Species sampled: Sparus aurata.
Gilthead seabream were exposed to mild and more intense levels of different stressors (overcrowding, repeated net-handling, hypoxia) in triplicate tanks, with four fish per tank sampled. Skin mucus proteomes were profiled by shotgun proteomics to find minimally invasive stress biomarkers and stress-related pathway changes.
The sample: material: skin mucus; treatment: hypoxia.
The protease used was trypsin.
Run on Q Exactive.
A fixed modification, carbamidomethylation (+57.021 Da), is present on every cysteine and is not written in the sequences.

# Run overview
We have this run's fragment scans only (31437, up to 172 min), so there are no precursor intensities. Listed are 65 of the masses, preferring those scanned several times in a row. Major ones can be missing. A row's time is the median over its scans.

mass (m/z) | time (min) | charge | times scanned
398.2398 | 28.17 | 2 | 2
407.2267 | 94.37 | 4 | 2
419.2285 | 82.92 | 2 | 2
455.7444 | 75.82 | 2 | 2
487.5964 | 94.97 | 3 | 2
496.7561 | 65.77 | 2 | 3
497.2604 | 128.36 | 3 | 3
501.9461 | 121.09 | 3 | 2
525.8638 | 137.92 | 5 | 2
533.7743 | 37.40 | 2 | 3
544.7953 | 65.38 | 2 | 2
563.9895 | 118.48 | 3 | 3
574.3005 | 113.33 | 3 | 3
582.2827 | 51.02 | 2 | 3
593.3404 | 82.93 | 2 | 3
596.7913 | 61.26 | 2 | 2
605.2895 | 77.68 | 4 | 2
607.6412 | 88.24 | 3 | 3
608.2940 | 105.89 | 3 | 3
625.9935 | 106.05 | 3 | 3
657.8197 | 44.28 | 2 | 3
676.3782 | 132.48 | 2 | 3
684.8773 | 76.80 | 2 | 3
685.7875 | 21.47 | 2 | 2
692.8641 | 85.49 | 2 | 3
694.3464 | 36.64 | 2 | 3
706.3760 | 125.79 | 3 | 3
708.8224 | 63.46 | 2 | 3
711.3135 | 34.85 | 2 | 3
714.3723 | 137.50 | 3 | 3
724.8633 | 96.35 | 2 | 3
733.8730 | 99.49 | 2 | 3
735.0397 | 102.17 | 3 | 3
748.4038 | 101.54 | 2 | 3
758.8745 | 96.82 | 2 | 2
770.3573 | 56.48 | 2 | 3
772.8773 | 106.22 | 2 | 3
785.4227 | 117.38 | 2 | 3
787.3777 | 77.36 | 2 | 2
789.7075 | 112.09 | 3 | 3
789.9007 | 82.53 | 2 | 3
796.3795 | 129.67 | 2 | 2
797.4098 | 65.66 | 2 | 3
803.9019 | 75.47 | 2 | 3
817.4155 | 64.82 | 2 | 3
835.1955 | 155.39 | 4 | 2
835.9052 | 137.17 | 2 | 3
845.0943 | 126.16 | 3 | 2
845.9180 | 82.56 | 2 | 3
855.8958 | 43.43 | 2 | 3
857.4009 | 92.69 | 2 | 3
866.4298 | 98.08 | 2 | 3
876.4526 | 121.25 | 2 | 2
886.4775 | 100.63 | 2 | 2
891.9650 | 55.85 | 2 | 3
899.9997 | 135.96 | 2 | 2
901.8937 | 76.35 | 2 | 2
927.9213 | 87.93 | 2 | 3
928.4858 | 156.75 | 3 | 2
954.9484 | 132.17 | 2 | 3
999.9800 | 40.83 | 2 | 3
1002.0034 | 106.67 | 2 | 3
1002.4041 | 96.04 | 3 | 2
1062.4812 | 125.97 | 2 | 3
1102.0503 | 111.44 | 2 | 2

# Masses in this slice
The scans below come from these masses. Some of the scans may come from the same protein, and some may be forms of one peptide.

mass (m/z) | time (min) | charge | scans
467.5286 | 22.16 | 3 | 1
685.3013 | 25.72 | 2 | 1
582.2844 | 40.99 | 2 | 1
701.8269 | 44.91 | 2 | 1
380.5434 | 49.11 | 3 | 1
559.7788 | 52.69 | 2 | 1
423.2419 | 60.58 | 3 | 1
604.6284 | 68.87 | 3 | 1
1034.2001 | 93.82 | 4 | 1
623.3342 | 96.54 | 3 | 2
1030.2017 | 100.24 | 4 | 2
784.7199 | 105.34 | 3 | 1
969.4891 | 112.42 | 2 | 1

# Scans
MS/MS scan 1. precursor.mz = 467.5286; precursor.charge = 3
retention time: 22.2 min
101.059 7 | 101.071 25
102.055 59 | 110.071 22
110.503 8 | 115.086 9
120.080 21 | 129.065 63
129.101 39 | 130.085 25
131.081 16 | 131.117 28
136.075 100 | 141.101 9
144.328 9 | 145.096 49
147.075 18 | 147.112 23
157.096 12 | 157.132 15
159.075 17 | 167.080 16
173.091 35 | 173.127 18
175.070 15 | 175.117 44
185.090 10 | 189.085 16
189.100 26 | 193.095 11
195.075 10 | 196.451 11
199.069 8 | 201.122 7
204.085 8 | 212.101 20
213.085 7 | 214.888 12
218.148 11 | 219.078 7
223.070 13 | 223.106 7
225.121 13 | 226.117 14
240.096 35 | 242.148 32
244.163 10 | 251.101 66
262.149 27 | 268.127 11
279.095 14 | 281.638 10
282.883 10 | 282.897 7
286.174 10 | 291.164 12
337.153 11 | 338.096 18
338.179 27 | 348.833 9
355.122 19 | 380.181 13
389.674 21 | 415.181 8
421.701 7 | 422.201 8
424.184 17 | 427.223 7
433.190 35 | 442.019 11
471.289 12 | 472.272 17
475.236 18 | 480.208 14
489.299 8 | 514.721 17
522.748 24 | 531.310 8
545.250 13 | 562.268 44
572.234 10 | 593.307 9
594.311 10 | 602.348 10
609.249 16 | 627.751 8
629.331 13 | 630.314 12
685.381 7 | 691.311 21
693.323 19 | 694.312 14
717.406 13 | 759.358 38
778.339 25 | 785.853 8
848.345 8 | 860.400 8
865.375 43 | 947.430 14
Peak annotations: {"y1 +R": 175.117, "y2 +Y": 338.179, "y3 +H": 475.236, "y4 +S": 562.268, "y4++": 281.638, "y5 +E": 691.311, "y6 +S": 778.339, "y6++": 389.674, "y7 +S": 865.375, "y7++": 433.190, "y8++ +Y": 514.721, "y9++ +D": 572.234, "y5-H2O++": 337.153, "y7-NH3": 848.345, "y7-H2O++": 424.184, "y10-NH3++": 627.751, "b2-H2O": 240.096, "b3-H2O": 355.122, "a1": 102.055, "Q immonium": 101.071, "H immonium": 110.071, "Y immonium": 136.075}
Peptide call: EQDYSSESHYR [99%]
Protein: Caspase 7, apoptosis-related cysteine peptidase (CASP7, A0A671X276)

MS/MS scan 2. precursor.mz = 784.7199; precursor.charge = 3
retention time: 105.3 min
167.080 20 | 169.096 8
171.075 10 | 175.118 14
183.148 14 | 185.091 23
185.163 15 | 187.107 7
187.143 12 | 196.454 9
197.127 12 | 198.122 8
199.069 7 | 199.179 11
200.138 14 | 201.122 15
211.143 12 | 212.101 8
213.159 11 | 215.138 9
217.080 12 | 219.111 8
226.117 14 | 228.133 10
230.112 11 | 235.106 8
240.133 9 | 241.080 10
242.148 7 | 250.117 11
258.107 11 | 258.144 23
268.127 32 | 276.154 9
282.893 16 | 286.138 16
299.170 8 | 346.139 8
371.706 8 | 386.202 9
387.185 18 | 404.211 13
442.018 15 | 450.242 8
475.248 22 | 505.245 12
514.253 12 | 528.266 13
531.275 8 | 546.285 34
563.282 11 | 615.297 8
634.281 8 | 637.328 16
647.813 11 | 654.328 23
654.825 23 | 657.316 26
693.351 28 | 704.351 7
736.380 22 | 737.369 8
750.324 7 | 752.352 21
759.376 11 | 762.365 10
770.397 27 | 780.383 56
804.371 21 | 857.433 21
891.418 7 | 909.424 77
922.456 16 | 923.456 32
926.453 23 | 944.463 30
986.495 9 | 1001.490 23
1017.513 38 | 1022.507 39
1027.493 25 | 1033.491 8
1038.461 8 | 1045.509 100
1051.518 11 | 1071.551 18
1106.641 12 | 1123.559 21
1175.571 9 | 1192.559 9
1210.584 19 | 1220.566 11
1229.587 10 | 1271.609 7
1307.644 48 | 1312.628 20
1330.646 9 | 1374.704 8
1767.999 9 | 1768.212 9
Peak annotations: {"y2 +EK": 276.154, "y3 +Q": 404.211, "y4 +A": 475.248, "y5 +A": 546.285, "y6 +F": 693.351, "y7 +S": 780.383, "y8 +E": 909.424, "y9 +I": 1022.507, "y10 +T": 1123.559, "y11 +S": 1210.584, "y12 +P": 1307.644, "y12++": 654.328, "b5": 657.316, "b6 +L": 770.397, "b7 +S": 857.433, "b8 +S": 944.463, "b9 +T": 1045.509, "b11 +PS": 1229.587, "b11++": 615.297, "b12 +T": 1330.646, "y2-H2O": 258.144, "y3-H2O": 386.202, "y3-NH3": 387.185, "y7-H2O": 762.365, "y8-H2O": 891.418, "b2-H2O": 241.080, "b8-H2O": 926.453, "b9-H2O": 1027.493, "b9-H2O++": 514.253, "b12-H2O": 1312.628, "a9": 1017.513, "internal PS-H2O": 167.080, "internal PS": 185.091, "internal TI-CO": 187.143, "internal TI-H2O": 197.127, "internal ES-H2O": 199.069, "internal LS": 201.122, "internal TI": 215.138, "internal ES": 217.080, "internal FA": 219.111, "internal QE-CO": 230.112, "internal SF": 235.106, "internal QE": 258.107, "internal STP-H2O": 268.127, "internal STP": 286.138, "internal PSTIE": 528.266, "y12++ isotope": 654.825}
Peptide call: EERELLSSTPSTIESFAAQEK [99%]
Protein: LUC7-like 3 pre-mRNA splicing factor (luc7l3, A0A671UZ46)

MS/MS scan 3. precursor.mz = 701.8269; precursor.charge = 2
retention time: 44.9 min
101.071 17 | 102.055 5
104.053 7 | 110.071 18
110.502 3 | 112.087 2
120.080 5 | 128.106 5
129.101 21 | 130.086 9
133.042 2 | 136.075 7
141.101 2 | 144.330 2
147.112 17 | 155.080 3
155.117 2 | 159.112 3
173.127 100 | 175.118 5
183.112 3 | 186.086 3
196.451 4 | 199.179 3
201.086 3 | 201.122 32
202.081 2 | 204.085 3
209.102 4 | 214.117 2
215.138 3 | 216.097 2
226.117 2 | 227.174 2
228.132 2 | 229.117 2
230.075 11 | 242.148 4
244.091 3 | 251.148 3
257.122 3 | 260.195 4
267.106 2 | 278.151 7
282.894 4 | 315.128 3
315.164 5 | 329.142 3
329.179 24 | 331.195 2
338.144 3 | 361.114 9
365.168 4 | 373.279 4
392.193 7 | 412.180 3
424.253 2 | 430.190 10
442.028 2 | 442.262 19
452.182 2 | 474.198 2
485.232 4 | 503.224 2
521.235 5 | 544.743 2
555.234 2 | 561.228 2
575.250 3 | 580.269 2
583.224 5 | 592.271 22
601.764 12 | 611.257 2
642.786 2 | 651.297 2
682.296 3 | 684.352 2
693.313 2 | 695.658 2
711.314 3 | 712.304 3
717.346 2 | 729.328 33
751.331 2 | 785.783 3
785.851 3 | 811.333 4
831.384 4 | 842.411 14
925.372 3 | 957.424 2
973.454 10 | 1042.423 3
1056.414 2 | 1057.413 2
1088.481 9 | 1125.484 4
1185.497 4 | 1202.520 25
Peak annotations: {"y1 +K": 147.112, "y2 +M": 278.151, "y3 +N": 392.193, "y4 +E": 521.235, "y5 +A": 592.271, "y6 +H": 729.328, "y6++": 365.168, "y7 +I": 842.411, "y8 +M": 973.454, "y9 +D": 1088.481, "y9++": 544.743, "y10 +N": 1202.520, "y10++": 601.764, "y11++ +V": 651.297, "b2 +TV": 201.122, "b3 +N": 315.164, "b4 +D": 430.190, "b5 +M": 561.228, "b10": 1125.484, "y1-H2O": 129.101, "y1-NH3": 130.086, "y4-H2O": 503.224, "y5-NH3": 575.250, "y6-H2O": 711.314, "y6-NH3": 712.304, "y10-NH3": 1185.497, "y11-NH3++": 642.786, "b2-H2O": 183.112, "b4-H2O": 412.180, "a2": 173.127, "precursor-NH3++": 693.313, "internal AE": 201.086, "internal ND-CO": 202.081, "internal HA": 209.102, "internal VN": 214.117, "internal EN-CO": 216.097, "internal ND": 230.075, "internal EN": 244.091, "internal IH": 251.148, "internal AEN": 315.128, "internal VND": 329.142, "internal HAE": 338.144, "internal NDM": 361.114, "internal HAEN": 452.182, "internal NDMI": 474.198, "E immonium": 102.055, "M immonium": 104.053, "H immonium": 110.071}
Peptide call: TVNDMIHAENMK [99%]
Protein: Moesin a (MSN, A0A671WQX7)

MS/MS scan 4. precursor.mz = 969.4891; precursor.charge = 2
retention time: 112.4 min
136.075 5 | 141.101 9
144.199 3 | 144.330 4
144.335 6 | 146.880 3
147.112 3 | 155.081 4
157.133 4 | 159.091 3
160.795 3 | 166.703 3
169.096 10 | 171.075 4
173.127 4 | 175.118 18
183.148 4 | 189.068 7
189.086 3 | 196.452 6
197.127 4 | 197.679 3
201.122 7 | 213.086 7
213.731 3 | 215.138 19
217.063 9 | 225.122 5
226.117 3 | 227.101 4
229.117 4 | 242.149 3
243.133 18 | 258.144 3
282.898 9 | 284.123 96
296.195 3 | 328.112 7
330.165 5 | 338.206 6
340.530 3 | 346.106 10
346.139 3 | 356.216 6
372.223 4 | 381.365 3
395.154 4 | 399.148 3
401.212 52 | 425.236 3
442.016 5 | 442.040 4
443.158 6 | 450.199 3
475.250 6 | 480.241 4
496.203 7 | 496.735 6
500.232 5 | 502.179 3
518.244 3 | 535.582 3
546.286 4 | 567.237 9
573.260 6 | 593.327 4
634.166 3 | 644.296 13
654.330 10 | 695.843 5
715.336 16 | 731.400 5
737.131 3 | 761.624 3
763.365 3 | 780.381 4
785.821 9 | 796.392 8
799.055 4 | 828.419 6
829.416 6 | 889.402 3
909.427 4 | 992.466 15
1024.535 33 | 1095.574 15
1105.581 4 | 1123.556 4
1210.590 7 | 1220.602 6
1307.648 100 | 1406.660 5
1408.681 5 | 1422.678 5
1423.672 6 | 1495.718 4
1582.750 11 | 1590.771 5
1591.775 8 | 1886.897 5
Against scan 2, this peptide measures about 414.17 Da lighter. Shared peaks include that scan's y4, y5, y7, y8, y10, y11, y12 and y12++. Moved by the same mass: that scan's b6 to 356.216 (b3 here).
Peak annotations: {"y1 +K": 147.112, "y4 +AQE": 475.250, "y5 +A": 546.286, "y7 +SF": 780.381, "y8 +E": 909.427, "y10 +TI": 1123.556, "y11 +S": 1210.590, "y12 +P": 1307.648, "y12++": 654.330, "y13 +T": 1408.681, "y14 +S": 1495.718, "y15 +S": 1582.750, "b2 +EL": 243.133, "b3 +L": 356.216, "y2-H2O": 258.144, "y7-NH3": 763.365, "y13-H2O++": 695.843, "b2-H2O": 225.122, "b3-H2O": 338.206, "b4-H2O": 425.236, "a2": 215.138, "internal IES": 330.165}
Peptide call: ELLSSTPSTIESFAAQEK [99%]
Protein: LUC7-like 3 pre-mRNA splicing factor (luc7l3, A0A671UZ46)

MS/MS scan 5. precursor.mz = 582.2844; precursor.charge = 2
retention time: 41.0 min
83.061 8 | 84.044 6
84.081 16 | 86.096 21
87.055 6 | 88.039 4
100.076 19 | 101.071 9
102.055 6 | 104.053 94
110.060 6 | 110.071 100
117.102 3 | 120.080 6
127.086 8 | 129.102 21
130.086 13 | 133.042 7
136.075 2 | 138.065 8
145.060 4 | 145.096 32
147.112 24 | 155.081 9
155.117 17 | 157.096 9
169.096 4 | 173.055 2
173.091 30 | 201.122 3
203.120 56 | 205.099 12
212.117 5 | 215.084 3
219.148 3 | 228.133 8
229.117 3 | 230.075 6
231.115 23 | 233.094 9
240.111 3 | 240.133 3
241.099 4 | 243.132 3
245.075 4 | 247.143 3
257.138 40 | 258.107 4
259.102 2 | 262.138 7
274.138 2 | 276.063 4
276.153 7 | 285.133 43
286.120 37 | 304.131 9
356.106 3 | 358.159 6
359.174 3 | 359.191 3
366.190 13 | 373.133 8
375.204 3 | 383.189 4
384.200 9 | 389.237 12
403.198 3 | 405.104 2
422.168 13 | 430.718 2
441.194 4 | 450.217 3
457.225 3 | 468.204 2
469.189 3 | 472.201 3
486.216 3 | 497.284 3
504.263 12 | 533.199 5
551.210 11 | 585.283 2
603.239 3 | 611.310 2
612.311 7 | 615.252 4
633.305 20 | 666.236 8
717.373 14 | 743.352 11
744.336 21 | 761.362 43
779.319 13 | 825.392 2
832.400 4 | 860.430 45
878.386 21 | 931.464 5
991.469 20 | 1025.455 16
Peak annotations: {"y1 +K": 147.112, "y2 +E": 276.153, "y3 +L": 389.237, "y4 +D": 504.263, "y5 +E": 633.305, "y6 +Q": 761.362, "y7 +V": 860.430, "y7++": 430.718, "y8 +M": 991.469, "b2 +AT": 173.091, "b3 +M": 304.131, "b4 +V": 403.198, "y1-H2O": 129.102, "y1-NH3": 130.086, "y6-H2O": 743.352, "y6-NH3": 744.336, "b2-H2O": 155.081, "b3-H2O": 286.120, "a2": 145.096, "a4": 375.204, "internal EDL": 358.159, "internal MVQ": 359.174, "internal QED": 373.133, "internal VQED": 472.201, "internal QEDL": 486.216, "E-H2O immonium": 84.044, "K-NH3 immonium": 84.081, "L/I immonium": 86.096, "D immonium": 88.039, "Q immonium": 101.071, "E immonium": 102.055, "M immonium": 104.053}
Peptide call: ATMVQEDLEK [99%]
Protein: Moesin a (MSN, A0A671WQX7)
Probable second peptide in the scan: HFVLDECDK (2+, m/z 581.76): y2 262.138, b2 285.133, b3 384.200, y3 422.168, b4 497.284, y4 551.210, b5 612.311, y5 666.236, y6 779.319, y7 878.386, y8 1025.455

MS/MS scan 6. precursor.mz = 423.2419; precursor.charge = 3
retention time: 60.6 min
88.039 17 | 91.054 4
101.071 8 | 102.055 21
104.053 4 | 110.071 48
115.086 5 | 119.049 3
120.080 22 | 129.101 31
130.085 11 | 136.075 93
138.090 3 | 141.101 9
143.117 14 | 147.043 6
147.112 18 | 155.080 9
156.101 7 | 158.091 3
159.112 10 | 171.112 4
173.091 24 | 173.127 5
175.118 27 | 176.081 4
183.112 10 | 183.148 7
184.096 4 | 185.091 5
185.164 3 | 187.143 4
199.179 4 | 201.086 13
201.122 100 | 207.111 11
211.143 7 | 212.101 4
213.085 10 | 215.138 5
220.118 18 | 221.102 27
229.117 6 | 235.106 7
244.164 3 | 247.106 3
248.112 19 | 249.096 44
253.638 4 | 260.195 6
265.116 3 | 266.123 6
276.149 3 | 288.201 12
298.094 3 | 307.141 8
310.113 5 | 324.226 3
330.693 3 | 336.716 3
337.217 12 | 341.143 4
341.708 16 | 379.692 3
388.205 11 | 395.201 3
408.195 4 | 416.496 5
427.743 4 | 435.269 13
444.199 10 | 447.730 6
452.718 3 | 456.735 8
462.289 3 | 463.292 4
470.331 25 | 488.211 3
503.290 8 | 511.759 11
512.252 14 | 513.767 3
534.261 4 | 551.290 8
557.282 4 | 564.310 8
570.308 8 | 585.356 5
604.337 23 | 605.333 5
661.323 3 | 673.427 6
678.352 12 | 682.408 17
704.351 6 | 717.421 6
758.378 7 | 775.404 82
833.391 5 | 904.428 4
Peak annotations: {"y1 +R": 175.118, "y4 +NLT": 503.290, "y5 +T": 604.337, "y6 +I": 717.421, "y7++ +H": 427.743, "y9++ +GD": 513.767, "y10++ +L": 570.308, "b5": 551.290, "b5++": 276.149, "y1-NH3": 158.091, "b3-H2O++": 141.101, "b5-NH3": 534.261, "D immonium": 88.039, "H immonium": 110.071}
Peptide call: KLGDHITNLTR [90%]
Protein: Ferritin (LOC115576013, A0A671X9N9)
Probable second peptide in the scan: DLQHPNEFIR (3+, m/z 423.55): b2 229.117, y2 288.201, y3 435.269, y4 564.310, y5 678.352, y6 775.404

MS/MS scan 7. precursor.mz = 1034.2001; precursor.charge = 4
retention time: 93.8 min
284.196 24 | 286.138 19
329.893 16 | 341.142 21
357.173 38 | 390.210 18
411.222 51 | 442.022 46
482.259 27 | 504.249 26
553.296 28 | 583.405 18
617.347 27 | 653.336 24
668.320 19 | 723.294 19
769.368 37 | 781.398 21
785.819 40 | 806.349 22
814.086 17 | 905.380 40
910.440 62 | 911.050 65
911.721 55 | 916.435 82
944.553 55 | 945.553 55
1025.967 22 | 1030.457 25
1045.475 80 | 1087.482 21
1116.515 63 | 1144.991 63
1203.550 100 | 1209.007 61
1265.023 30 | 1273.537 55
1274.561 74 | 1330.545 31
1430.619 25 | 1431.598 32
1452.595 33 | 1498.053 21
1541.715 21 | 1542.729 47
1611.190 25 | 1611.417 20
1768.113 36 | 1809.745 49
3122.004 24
Peak annotations: {"y3 +TYK": 411.222, "y4 +A": 482.259, "y5 +A": 553.296, "y6 +D": 668.320, "y7 +T": 769.368, "y8 +F": 916.435, "y9 +E": 1045.475, "y10 +A": 1116.515, "y11 +S": 1203.550, "b6": 653.336, "b7 +Q": 781.398, "b8 +E": 910.440, "b9++ +P": 504.249, "b21++": 1209.007, "b21+++": 806.349, "b22++ +E": 1273.537, "b23++ +N": 1330.545, "b24+++ +A": 911.050, "b22-NH3++": 1265.023, "internal VQE": 357.173}
Peptide call: VM[+15.9949]VAHVQEPLNAENEHDENDEENAEASAEFTDAATYK [98%]
Protein: Moesin a (MSN, A0A671WQX7)

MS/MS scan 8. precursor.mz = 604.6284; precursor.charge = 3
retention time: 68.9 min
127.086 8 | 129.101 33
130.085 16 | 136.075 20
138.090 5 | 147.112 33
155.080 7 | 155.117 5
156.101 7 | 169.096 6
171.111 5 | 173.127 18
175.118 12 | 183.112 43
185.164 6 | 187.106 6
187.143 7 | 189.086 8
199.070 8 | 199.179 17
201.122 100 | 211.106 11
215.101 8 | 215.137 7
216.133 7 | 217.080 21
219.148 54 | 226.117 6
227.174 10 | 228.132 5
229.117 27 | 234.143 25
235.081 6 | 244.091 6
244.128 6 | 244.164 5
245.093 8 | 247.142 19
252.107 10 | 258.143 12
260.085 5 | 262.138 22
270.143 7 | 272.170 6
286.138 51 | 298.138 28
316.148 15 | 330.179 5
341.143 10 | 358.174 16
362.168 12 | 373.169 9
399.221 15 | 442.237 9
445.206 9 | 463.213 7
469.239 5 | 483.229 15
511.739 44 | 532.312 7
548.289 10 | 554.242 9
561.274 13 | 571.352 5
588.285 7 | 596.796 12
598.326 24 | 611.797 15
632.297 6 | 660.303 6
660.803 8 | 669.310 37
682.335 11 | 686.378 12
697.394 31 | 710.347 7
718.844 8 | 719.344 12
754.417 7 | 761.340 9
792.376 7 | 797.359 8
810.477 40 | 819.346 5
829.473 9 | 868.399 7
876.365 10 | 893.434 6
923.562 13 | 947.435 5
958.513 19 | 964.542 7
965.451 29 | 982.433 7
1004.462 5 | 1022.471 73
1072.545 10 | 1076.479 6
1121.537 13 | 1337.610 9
Peak annotations: {"y1 +K": 147.112, "y2 +D": 262.138, "y4 +YE": 554.242, "y5 +K": 682.335, "y6 +D": 797.359, "y7 +A": 868.399, "y8 +P": 965.451, "y8++": 483.229, "y9 +G": 1022.471, "y9++": 511.739, "y10 +V": 1121.537, "y10++": 561.274, "y11++ +T": 611.797, "y12 +D": 1337.610, "y12++": 669.310, "y13++ +V": 718.844, "y14++ +F": 792.376, "b2 +EV": 229.117, "y1-H2O": 129.101, "y1-NH3": 130.085, "y2-H2O": 244.128, "y3-H2O": 373.169, "y8-H2O": 947.435, "y9-H2O": 1004.462, "y12-H2O++": 660.303, "y12-NH3++": 660.803, "b2-H2O": 211.106, "b3-H2O": 358.174, "a2": 201.122, "internal GP-CO": 127.086, "internal GP": 155.080, "internal PA": 169.096, "internal VD-CO": 187.106, "internal DT-CO": 189.086, "internal DT-H2O": 199.070, "internal VD": 215.101, "internal DT": 217.080, "internal VF-CO": 219.148, "internal GPA": 226.117, "internal VF": 247.142, "internal TVG": 258.143, "internal VDT-H2O": 298.138, "internal VDT": 316.148, "internal GPAD": 341.143, "internal FVD": 362.168, "internal FVDT": 463.213, "Y immonium": 136.075, "y13++ isotope": 719.344}
Peptide call: EVFVDTVGPADKYEDK [99%]
Protein: Ribonuclease (RNASEH2A, A0A671YHT2)

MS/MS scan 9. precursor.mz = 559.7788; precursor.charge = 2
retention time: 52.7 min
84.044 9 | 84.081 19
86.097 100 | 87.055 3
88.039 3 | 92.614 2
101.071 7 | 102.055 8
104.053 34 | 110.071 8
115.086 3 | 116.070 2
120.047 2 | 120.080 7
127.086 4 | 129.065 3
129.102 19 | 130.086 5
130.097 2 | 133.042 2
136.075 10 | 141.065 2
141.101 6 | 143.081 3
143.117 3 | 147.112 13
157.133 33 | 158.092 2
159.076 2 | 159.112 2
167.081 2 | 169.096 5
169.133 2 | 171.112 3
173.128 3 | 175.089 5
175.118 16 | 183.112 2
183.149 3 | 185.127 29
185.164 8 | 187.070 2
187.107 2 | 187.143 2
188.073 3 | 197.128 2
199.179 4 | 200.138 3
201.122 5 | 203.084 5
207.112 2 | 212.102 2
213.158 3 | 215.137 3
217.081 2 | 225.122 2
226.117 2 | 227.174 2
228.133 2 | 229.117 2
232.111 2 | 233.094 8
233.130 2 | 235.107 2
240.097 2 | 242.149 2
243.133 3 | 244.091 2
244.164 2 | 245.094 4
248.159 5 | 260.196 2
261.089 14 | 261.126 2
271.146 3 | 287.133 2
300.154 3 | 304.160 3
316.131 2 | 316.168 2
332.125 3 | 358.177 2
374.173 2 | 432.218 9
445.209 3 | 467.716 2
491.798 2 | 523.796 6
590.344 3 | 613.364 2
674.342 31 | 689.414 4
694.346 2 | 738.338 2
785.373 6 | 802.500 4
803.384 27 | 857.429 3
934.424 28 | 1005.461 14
Peak annotations: {"y1 +R": 175.118, "y2 +E": 304.160, "y3 +Q": 432.218, "y5 +LE": 674.342, "y6 +E": 803.384, "y7 +M": 934.424, "y7++": 467.716, "y8 +A": 1005.461, "b2 +LA": 185.127, "b3 +M": 316.168, "b4 +E": 445.209, "y1-NH3": 158.092, "y2-NH3": 287.133, "y6-H2O": 785.373, "a2": 157.133, "internal AM-CO": 175.089, "internal AM": 203.084, "internal EL-CO": 215.137, "internal EL-H2O": 225.122, "internal ME-CO": 233.094, "internal EL": 243.133, "internal ME": 261.089, "internal AME": 332.125, "internal MEL": 374.173, "E-H2O immonium": 84.044, "L/I immonium": 86.097, "Q immonium": 101.071, "E immonium": 102.055, "M immonium": 104.053}
Peptide call: LAMELEQER [99%]
Protein: a variant or close relative of Moesin a (MSN, A0A671WQX7)

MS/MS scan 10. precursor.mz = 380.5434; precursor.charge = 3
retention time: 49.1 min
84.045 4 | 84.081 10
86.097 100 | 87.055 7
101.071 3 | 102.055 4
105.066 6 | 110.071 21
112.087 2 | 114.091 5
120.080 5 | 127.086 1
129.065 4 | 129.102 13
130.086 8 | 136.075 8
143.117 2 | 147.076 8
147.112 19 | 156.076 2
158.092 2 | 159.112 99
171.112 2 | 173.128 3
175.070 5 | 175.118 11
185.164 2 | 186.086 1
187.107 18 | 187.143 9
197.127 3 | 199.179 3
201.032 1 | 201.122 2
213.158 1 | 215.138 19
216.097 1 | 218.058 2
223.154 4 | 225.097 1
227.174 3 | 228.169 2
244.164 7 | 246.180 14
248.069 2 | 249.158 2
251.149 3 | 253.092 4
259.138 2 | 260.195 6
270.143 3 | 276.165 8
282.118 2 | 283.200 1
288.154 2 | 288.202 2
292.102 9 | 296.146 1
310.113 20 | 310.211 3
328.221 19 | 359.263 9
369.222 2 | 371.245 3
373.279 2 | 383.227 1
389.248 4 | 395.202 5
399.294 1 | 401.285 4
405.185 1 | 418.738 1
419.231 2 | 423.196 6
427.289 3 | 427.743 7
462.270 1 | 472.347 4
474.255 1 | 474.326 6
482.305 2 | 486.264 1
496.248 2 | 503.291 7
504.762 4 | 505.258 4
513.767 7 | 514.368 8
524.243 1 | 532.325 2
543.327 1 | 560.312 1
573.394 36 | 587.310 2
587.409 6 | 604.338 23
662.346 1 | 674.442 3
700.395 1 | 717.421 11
Compared with scan 6, the neutral mass is about 128.10 Da lighter. Shared peaks include that scan's y1, y4, y5, y6, y7++ and y9++. Shifted by that mass: that scan's b5 to 423.196 (b4 here).
Peak annotations: {"y1 +R": 175.118, "y2 +T": 276.165, "y3 +L": 389.248, "y4 +N": 503.291, "y5 +T": 604.338, "y6 +I": 717.421, "y7++ +H": 427.743, "y9++ +GD": 513.767, "b2 +LG": 171.112, "b4 +DH": 423.196, "y1-NH3": 158.092, "y2-NH3": 259.138, "y4-NH3": 486.264, "y5-NH3": 587.310, "y6-NH3": 700.395, "y7-H2O++": 418.738, "y7-NH3++": 419.231, "y9-H2O++": 504.762, "y9-NH3++": 505.258, "b4-H2O": 405.185, "a2": 143.117, "a4": 395.202, "internal GDH": 310.113, "L/I immonium": 86.097, "N immonium": 87.055, "H immonium": 110.071, "R-NH3 immonium": 112.087}
Peptide call: LGDHITNLTR [99%]
Protein: Ferritin (LOC115576013, A0A671X9N9)
Probable second peptide in the scan: SVTLLVK (2+, m/z 380.25): y1 147.112, b2 187.107, y2 246.180, b3 288.154, y3 359.263, y4 472.347, y5 573.394

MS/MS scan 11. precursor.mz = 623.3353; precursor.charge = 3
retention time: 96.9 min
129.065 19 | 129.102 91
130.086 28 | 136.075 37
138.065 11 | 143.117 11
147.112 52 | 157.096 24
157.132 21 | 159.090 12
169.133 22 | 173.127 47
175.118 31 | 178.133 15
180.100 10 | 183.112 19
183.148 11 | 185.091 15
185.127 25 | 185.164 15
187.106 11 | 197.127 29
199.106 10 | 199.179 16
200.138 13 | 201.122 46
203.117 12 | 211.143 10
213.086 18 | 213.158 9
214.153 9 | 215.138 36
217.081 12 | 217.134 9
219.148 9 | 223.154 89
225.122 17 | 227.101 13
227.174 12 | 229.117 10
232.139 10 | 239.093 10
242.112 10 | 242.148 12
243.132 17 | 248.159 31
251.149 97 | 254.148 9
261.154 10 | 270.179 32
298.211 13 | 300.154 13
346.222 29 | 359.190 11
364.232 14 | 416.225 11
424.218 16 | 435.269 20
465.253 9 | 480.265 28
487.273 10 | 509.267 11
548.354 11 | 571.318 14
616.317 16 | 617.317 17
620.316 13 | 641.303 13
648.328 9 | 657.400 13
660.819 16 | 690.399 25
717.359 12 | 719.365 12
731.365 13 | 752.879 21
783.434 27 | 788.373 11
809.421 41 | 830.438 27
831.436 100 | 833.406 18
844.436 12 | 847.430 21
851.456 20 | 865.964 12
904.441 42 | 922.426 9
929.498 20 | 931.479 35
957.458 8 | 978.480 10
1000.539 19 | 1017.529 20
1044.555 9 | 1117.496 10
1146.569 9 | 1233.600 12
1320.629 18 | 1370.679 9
Peak annotations: {"y1 +K": 147.112, "y2 +T": 248.159, "y5 +RDE": 648.328, "y6 +A": 719.365, "y7 +N": 833.406, "y8 +A": 904.441, "y9 +L": 1017.529, "y9++": 509.267, "y10 +E": 1146.569, "y11 +S": 1233.600, "y12 +S": 1320.629, "y12++": 660.819, "y13++ +L": 717.359, "y14++ +A": 752.879, "y15++ +L": 809.421, "y16++ +L": 865.964, "b2 +HL": 251.149, "b3 +L": 364.232, "b4 +A": 435.269, "b5 +L": 548.354, "b8 +SSE": 851.456, "y1-H2O": 129.102, "y1-NH3": 130.086, "y3-H2O": 359.190, "y3-H2O++": 180.100, "b3-H2O": 346.222, "a2": 223.154, "internal LLA": 298.211}
Peptide call: HLLALSSELANARDETK [99%]
Protein: Moesin a (MSN, A0A671WQX7)

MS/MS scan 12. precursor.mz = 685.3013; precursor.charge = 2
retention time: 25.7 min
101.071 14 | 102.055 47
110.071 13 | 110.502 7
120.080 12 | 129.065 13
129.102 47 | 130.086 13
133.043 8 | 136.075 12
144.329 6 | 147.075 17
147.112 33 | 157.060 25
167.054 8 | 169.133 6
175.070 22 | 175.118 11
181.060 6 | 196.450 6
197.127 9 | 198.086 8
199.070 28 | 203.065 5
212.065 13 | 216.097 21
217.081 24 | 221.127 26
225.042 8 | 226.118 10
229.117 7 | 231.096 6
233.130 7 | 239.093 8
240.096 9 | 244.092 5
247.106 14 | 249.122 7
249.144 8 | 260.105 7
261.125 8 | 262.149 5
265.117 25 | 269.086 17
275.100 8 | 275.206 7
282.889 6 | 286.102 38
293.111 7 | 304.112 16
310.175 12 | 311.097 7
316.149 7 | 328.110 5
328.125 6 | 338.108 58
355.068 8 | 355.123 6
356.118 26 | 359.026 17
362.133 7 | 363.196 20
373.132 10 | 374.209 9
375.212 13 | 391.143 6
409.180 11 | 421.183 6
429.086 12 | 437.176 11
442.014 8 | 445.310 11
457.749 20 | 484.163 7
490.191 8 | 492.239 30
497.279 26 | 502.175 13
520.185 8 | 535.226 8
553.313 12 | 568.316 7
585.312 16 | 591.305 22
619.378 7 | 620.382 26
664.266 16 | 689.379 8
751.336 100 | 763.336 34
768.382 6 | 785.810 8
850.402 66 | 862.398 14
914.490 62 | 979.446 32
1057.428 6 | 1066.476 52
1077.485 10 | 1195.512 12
Peak annotations: {"y1 +K": 147.112, "y3 +CN": 421.183, "y4 +N": 535.226, "y5 +E": 664.266, "y6 +V": 763.336, "y7 +V": 862.398, "y9 +SQ": 1077.485, "b2 +EY": 293.111, "y1-H2O": 129.102, "y1-NH3": 130.086, "b2-H2O": 275.100, "b3-H2O": 362.133, "b4-H2O": 490.191, "a1": 102.055, "a2": 265.117, "Q immonium": 101.071, "C(cam) immonium": 133.043, "Y immonium": 136.075}
Peptide call: EYSQVVENCNK [90%]
Protein: peptidylprolyl isomerase (FKBP5, A0A671XJN9)

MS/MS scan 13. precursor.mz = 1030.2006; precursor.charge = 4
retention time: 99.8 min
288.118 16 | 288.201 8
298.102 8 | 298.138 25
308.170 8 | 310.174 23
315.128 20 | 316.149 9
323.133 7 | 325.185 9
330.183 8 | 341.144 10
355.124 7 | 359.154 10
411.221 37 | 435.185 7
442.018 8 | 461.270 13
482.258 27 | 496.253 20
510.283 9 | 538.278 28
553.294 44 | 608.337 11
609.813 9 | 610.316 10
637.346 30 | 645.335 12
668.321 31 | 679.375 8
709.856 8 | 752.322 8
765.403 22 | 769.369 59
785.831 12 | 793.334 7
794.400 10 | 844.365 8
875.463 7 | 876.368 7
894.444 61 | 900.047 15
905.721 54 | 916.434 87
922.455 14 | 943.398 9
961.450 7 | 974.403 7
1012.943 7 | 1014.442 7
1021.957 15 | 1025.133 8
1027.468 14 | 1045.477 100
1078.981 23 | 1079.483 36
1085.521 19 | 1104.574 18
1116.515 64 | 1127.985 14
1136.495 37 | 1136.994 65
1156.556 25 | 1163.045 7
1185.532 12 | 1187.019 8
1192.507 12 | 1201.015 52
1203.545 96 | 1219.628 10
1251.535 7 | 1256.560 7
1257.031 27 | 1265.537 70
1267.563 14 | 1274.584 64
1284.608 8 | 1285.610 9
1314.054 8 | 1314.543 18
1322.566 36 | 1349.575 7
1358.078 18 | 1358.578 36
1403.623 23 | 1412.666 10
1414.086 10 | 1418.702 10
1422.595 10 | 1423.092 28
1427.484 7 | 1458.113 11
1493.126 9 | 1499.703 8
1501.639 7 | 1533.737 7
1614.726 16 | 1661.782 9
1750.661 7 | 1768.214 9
Compared with scan 7, this peptide measures about 16.00 Da lighter. Recurring here: scan 7's y4, y5, y6, y7, y8, y9, y10 and y11. Moved by the same mass, divided by the ion's charge: scan 7's b6 to 637.346, b7 to 765.403, b8 to 894.444, b9++ to 496.253, b21++ to 1201.015.
Peak annotations: {"y2 +YK": 310.174, "y3 +T": 411.221, "y4 +A": 482.258, "y5 +A": 553.294, "y6 +D": 668.321, "y7 +T": 769.369, "y8 +F": 916.434, "y9 +E": 1045.477, "y10 +A": 1116.515, "y11 +S": 1203.545, "y12 +A": 1274.584, "y13 +E": 1403.623, "b3 +VMV": 330.183, "b5 +AH": 538.278, "b6 +V": 637.346, "b7 +Q": 765.403, "b8 +E": 894.444, "b9++ +P": 496.253, "b10 +L": 1104.574, "b11++ +N": 609.813, "b12++ +A": 645.335, "b13 +E": 1418.702, "b13++": 709.856, "b15 +NE": 1661.782, "b18++ +HDE": 1021.957, "b19++ +N": 1078.981, "b20++ +D": 1136.495, "b21++ +E": 1201.015, "b22++ +E": 1265.537, "b23++ +N": 1322.566, "b24++ +A": 1358.078, "b24+++": 905.721, "b25++ +E": 1422.595, "b26++ +A": 1458.113, "b27++ +S": 1501.639, "y9-H2O": 1027.468, "y11-H2O": 1185.532, "b20-NH3++": 1127.985, "b21-NH3++": 1192.507, "b22-NH3++": 1257.031, "b23-NH3++": 1314.054, "b25-NH3++": 1414.086, "b27-NH3++": 1493.126, "a5": 510.283, "internal EAS": 288.118, "internal VAH": 308.170, "internal NAE": 315.128, "internal PLN": 325.185, "internal AEAS": 359.154, "internal SAEF": 435.185, "b11++ isotope": 610.316, "b19++ isotope": 1079.483, "b20++ isotope": 1136.994, "b24++ isotope": 1358.578, "b25++ isotope": 1423.092}
Peptide call: VMVAHVQEPLNAENEHDENDEENAEASAEFTDAATYK [99%]
Protein: Moesin a (MSN, A0A671WQX7)

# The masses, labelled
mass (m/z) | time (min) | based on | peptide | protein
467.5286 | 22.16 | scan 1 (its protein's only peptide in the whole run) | EQDYSSESHYR | CASP7 (rests on one peptide)
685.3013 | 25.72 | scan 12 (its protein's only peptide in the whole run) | EYSQVVENCNK | FKBP5 (rests on one peptide)
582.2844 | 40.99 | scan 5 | ATMVQEDLEK | MSN
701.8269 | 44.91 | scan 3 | TVNDMIHAENMK | MSN
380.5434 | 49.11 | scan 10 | LGDHITNLTR | Ferritin (A0A671X9N9)
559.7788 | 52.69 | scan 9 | LAMELEQER | a variant or close relative of MSN
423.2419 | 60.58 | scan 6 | KLGDHITNLTR | Ferritin (A0A671X9N9)
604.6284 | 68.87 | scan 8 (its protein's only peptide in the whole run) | EVFVDTVGPADKYEDK | RNASEH2A (rests on one peptide)
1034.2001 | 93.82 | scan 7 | VM[+15.9949]VAHVQEPLNAENEHDENDEENAEASAEFTDAATYK | MSN
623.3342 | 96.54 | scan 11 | HLLALSSELANARDETK | MSN
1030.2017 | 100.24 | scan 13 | VMVAHVQEPLNAENEHDENDEENAEASAEFTDAATYK | MSN
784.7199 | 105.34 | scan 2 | EERELLSSTPSTIESFAAQEK | luc7l3
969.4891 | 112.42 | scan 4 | ELLSSTPSTIESFAAQEK | luc7l3

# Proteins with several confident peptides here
- Scans 2 and 4: 2 peptides of LUC7-like 3 pre-mRNA splicing factor (luc7l3, A0A671UZ46). These scans cover residues 168-188 of its 474 residues.
- Scans 3, 5, 7, 9, 11 and 13: 5 peptides of Moesin a (MSN, A0A671WQX7) or of its close relatives.
- Scans 6 and 10: 2 peptides of Ferritin (LOC115576013, A0A671X9N9). These scans cover residues 147-157 of its 179 residues.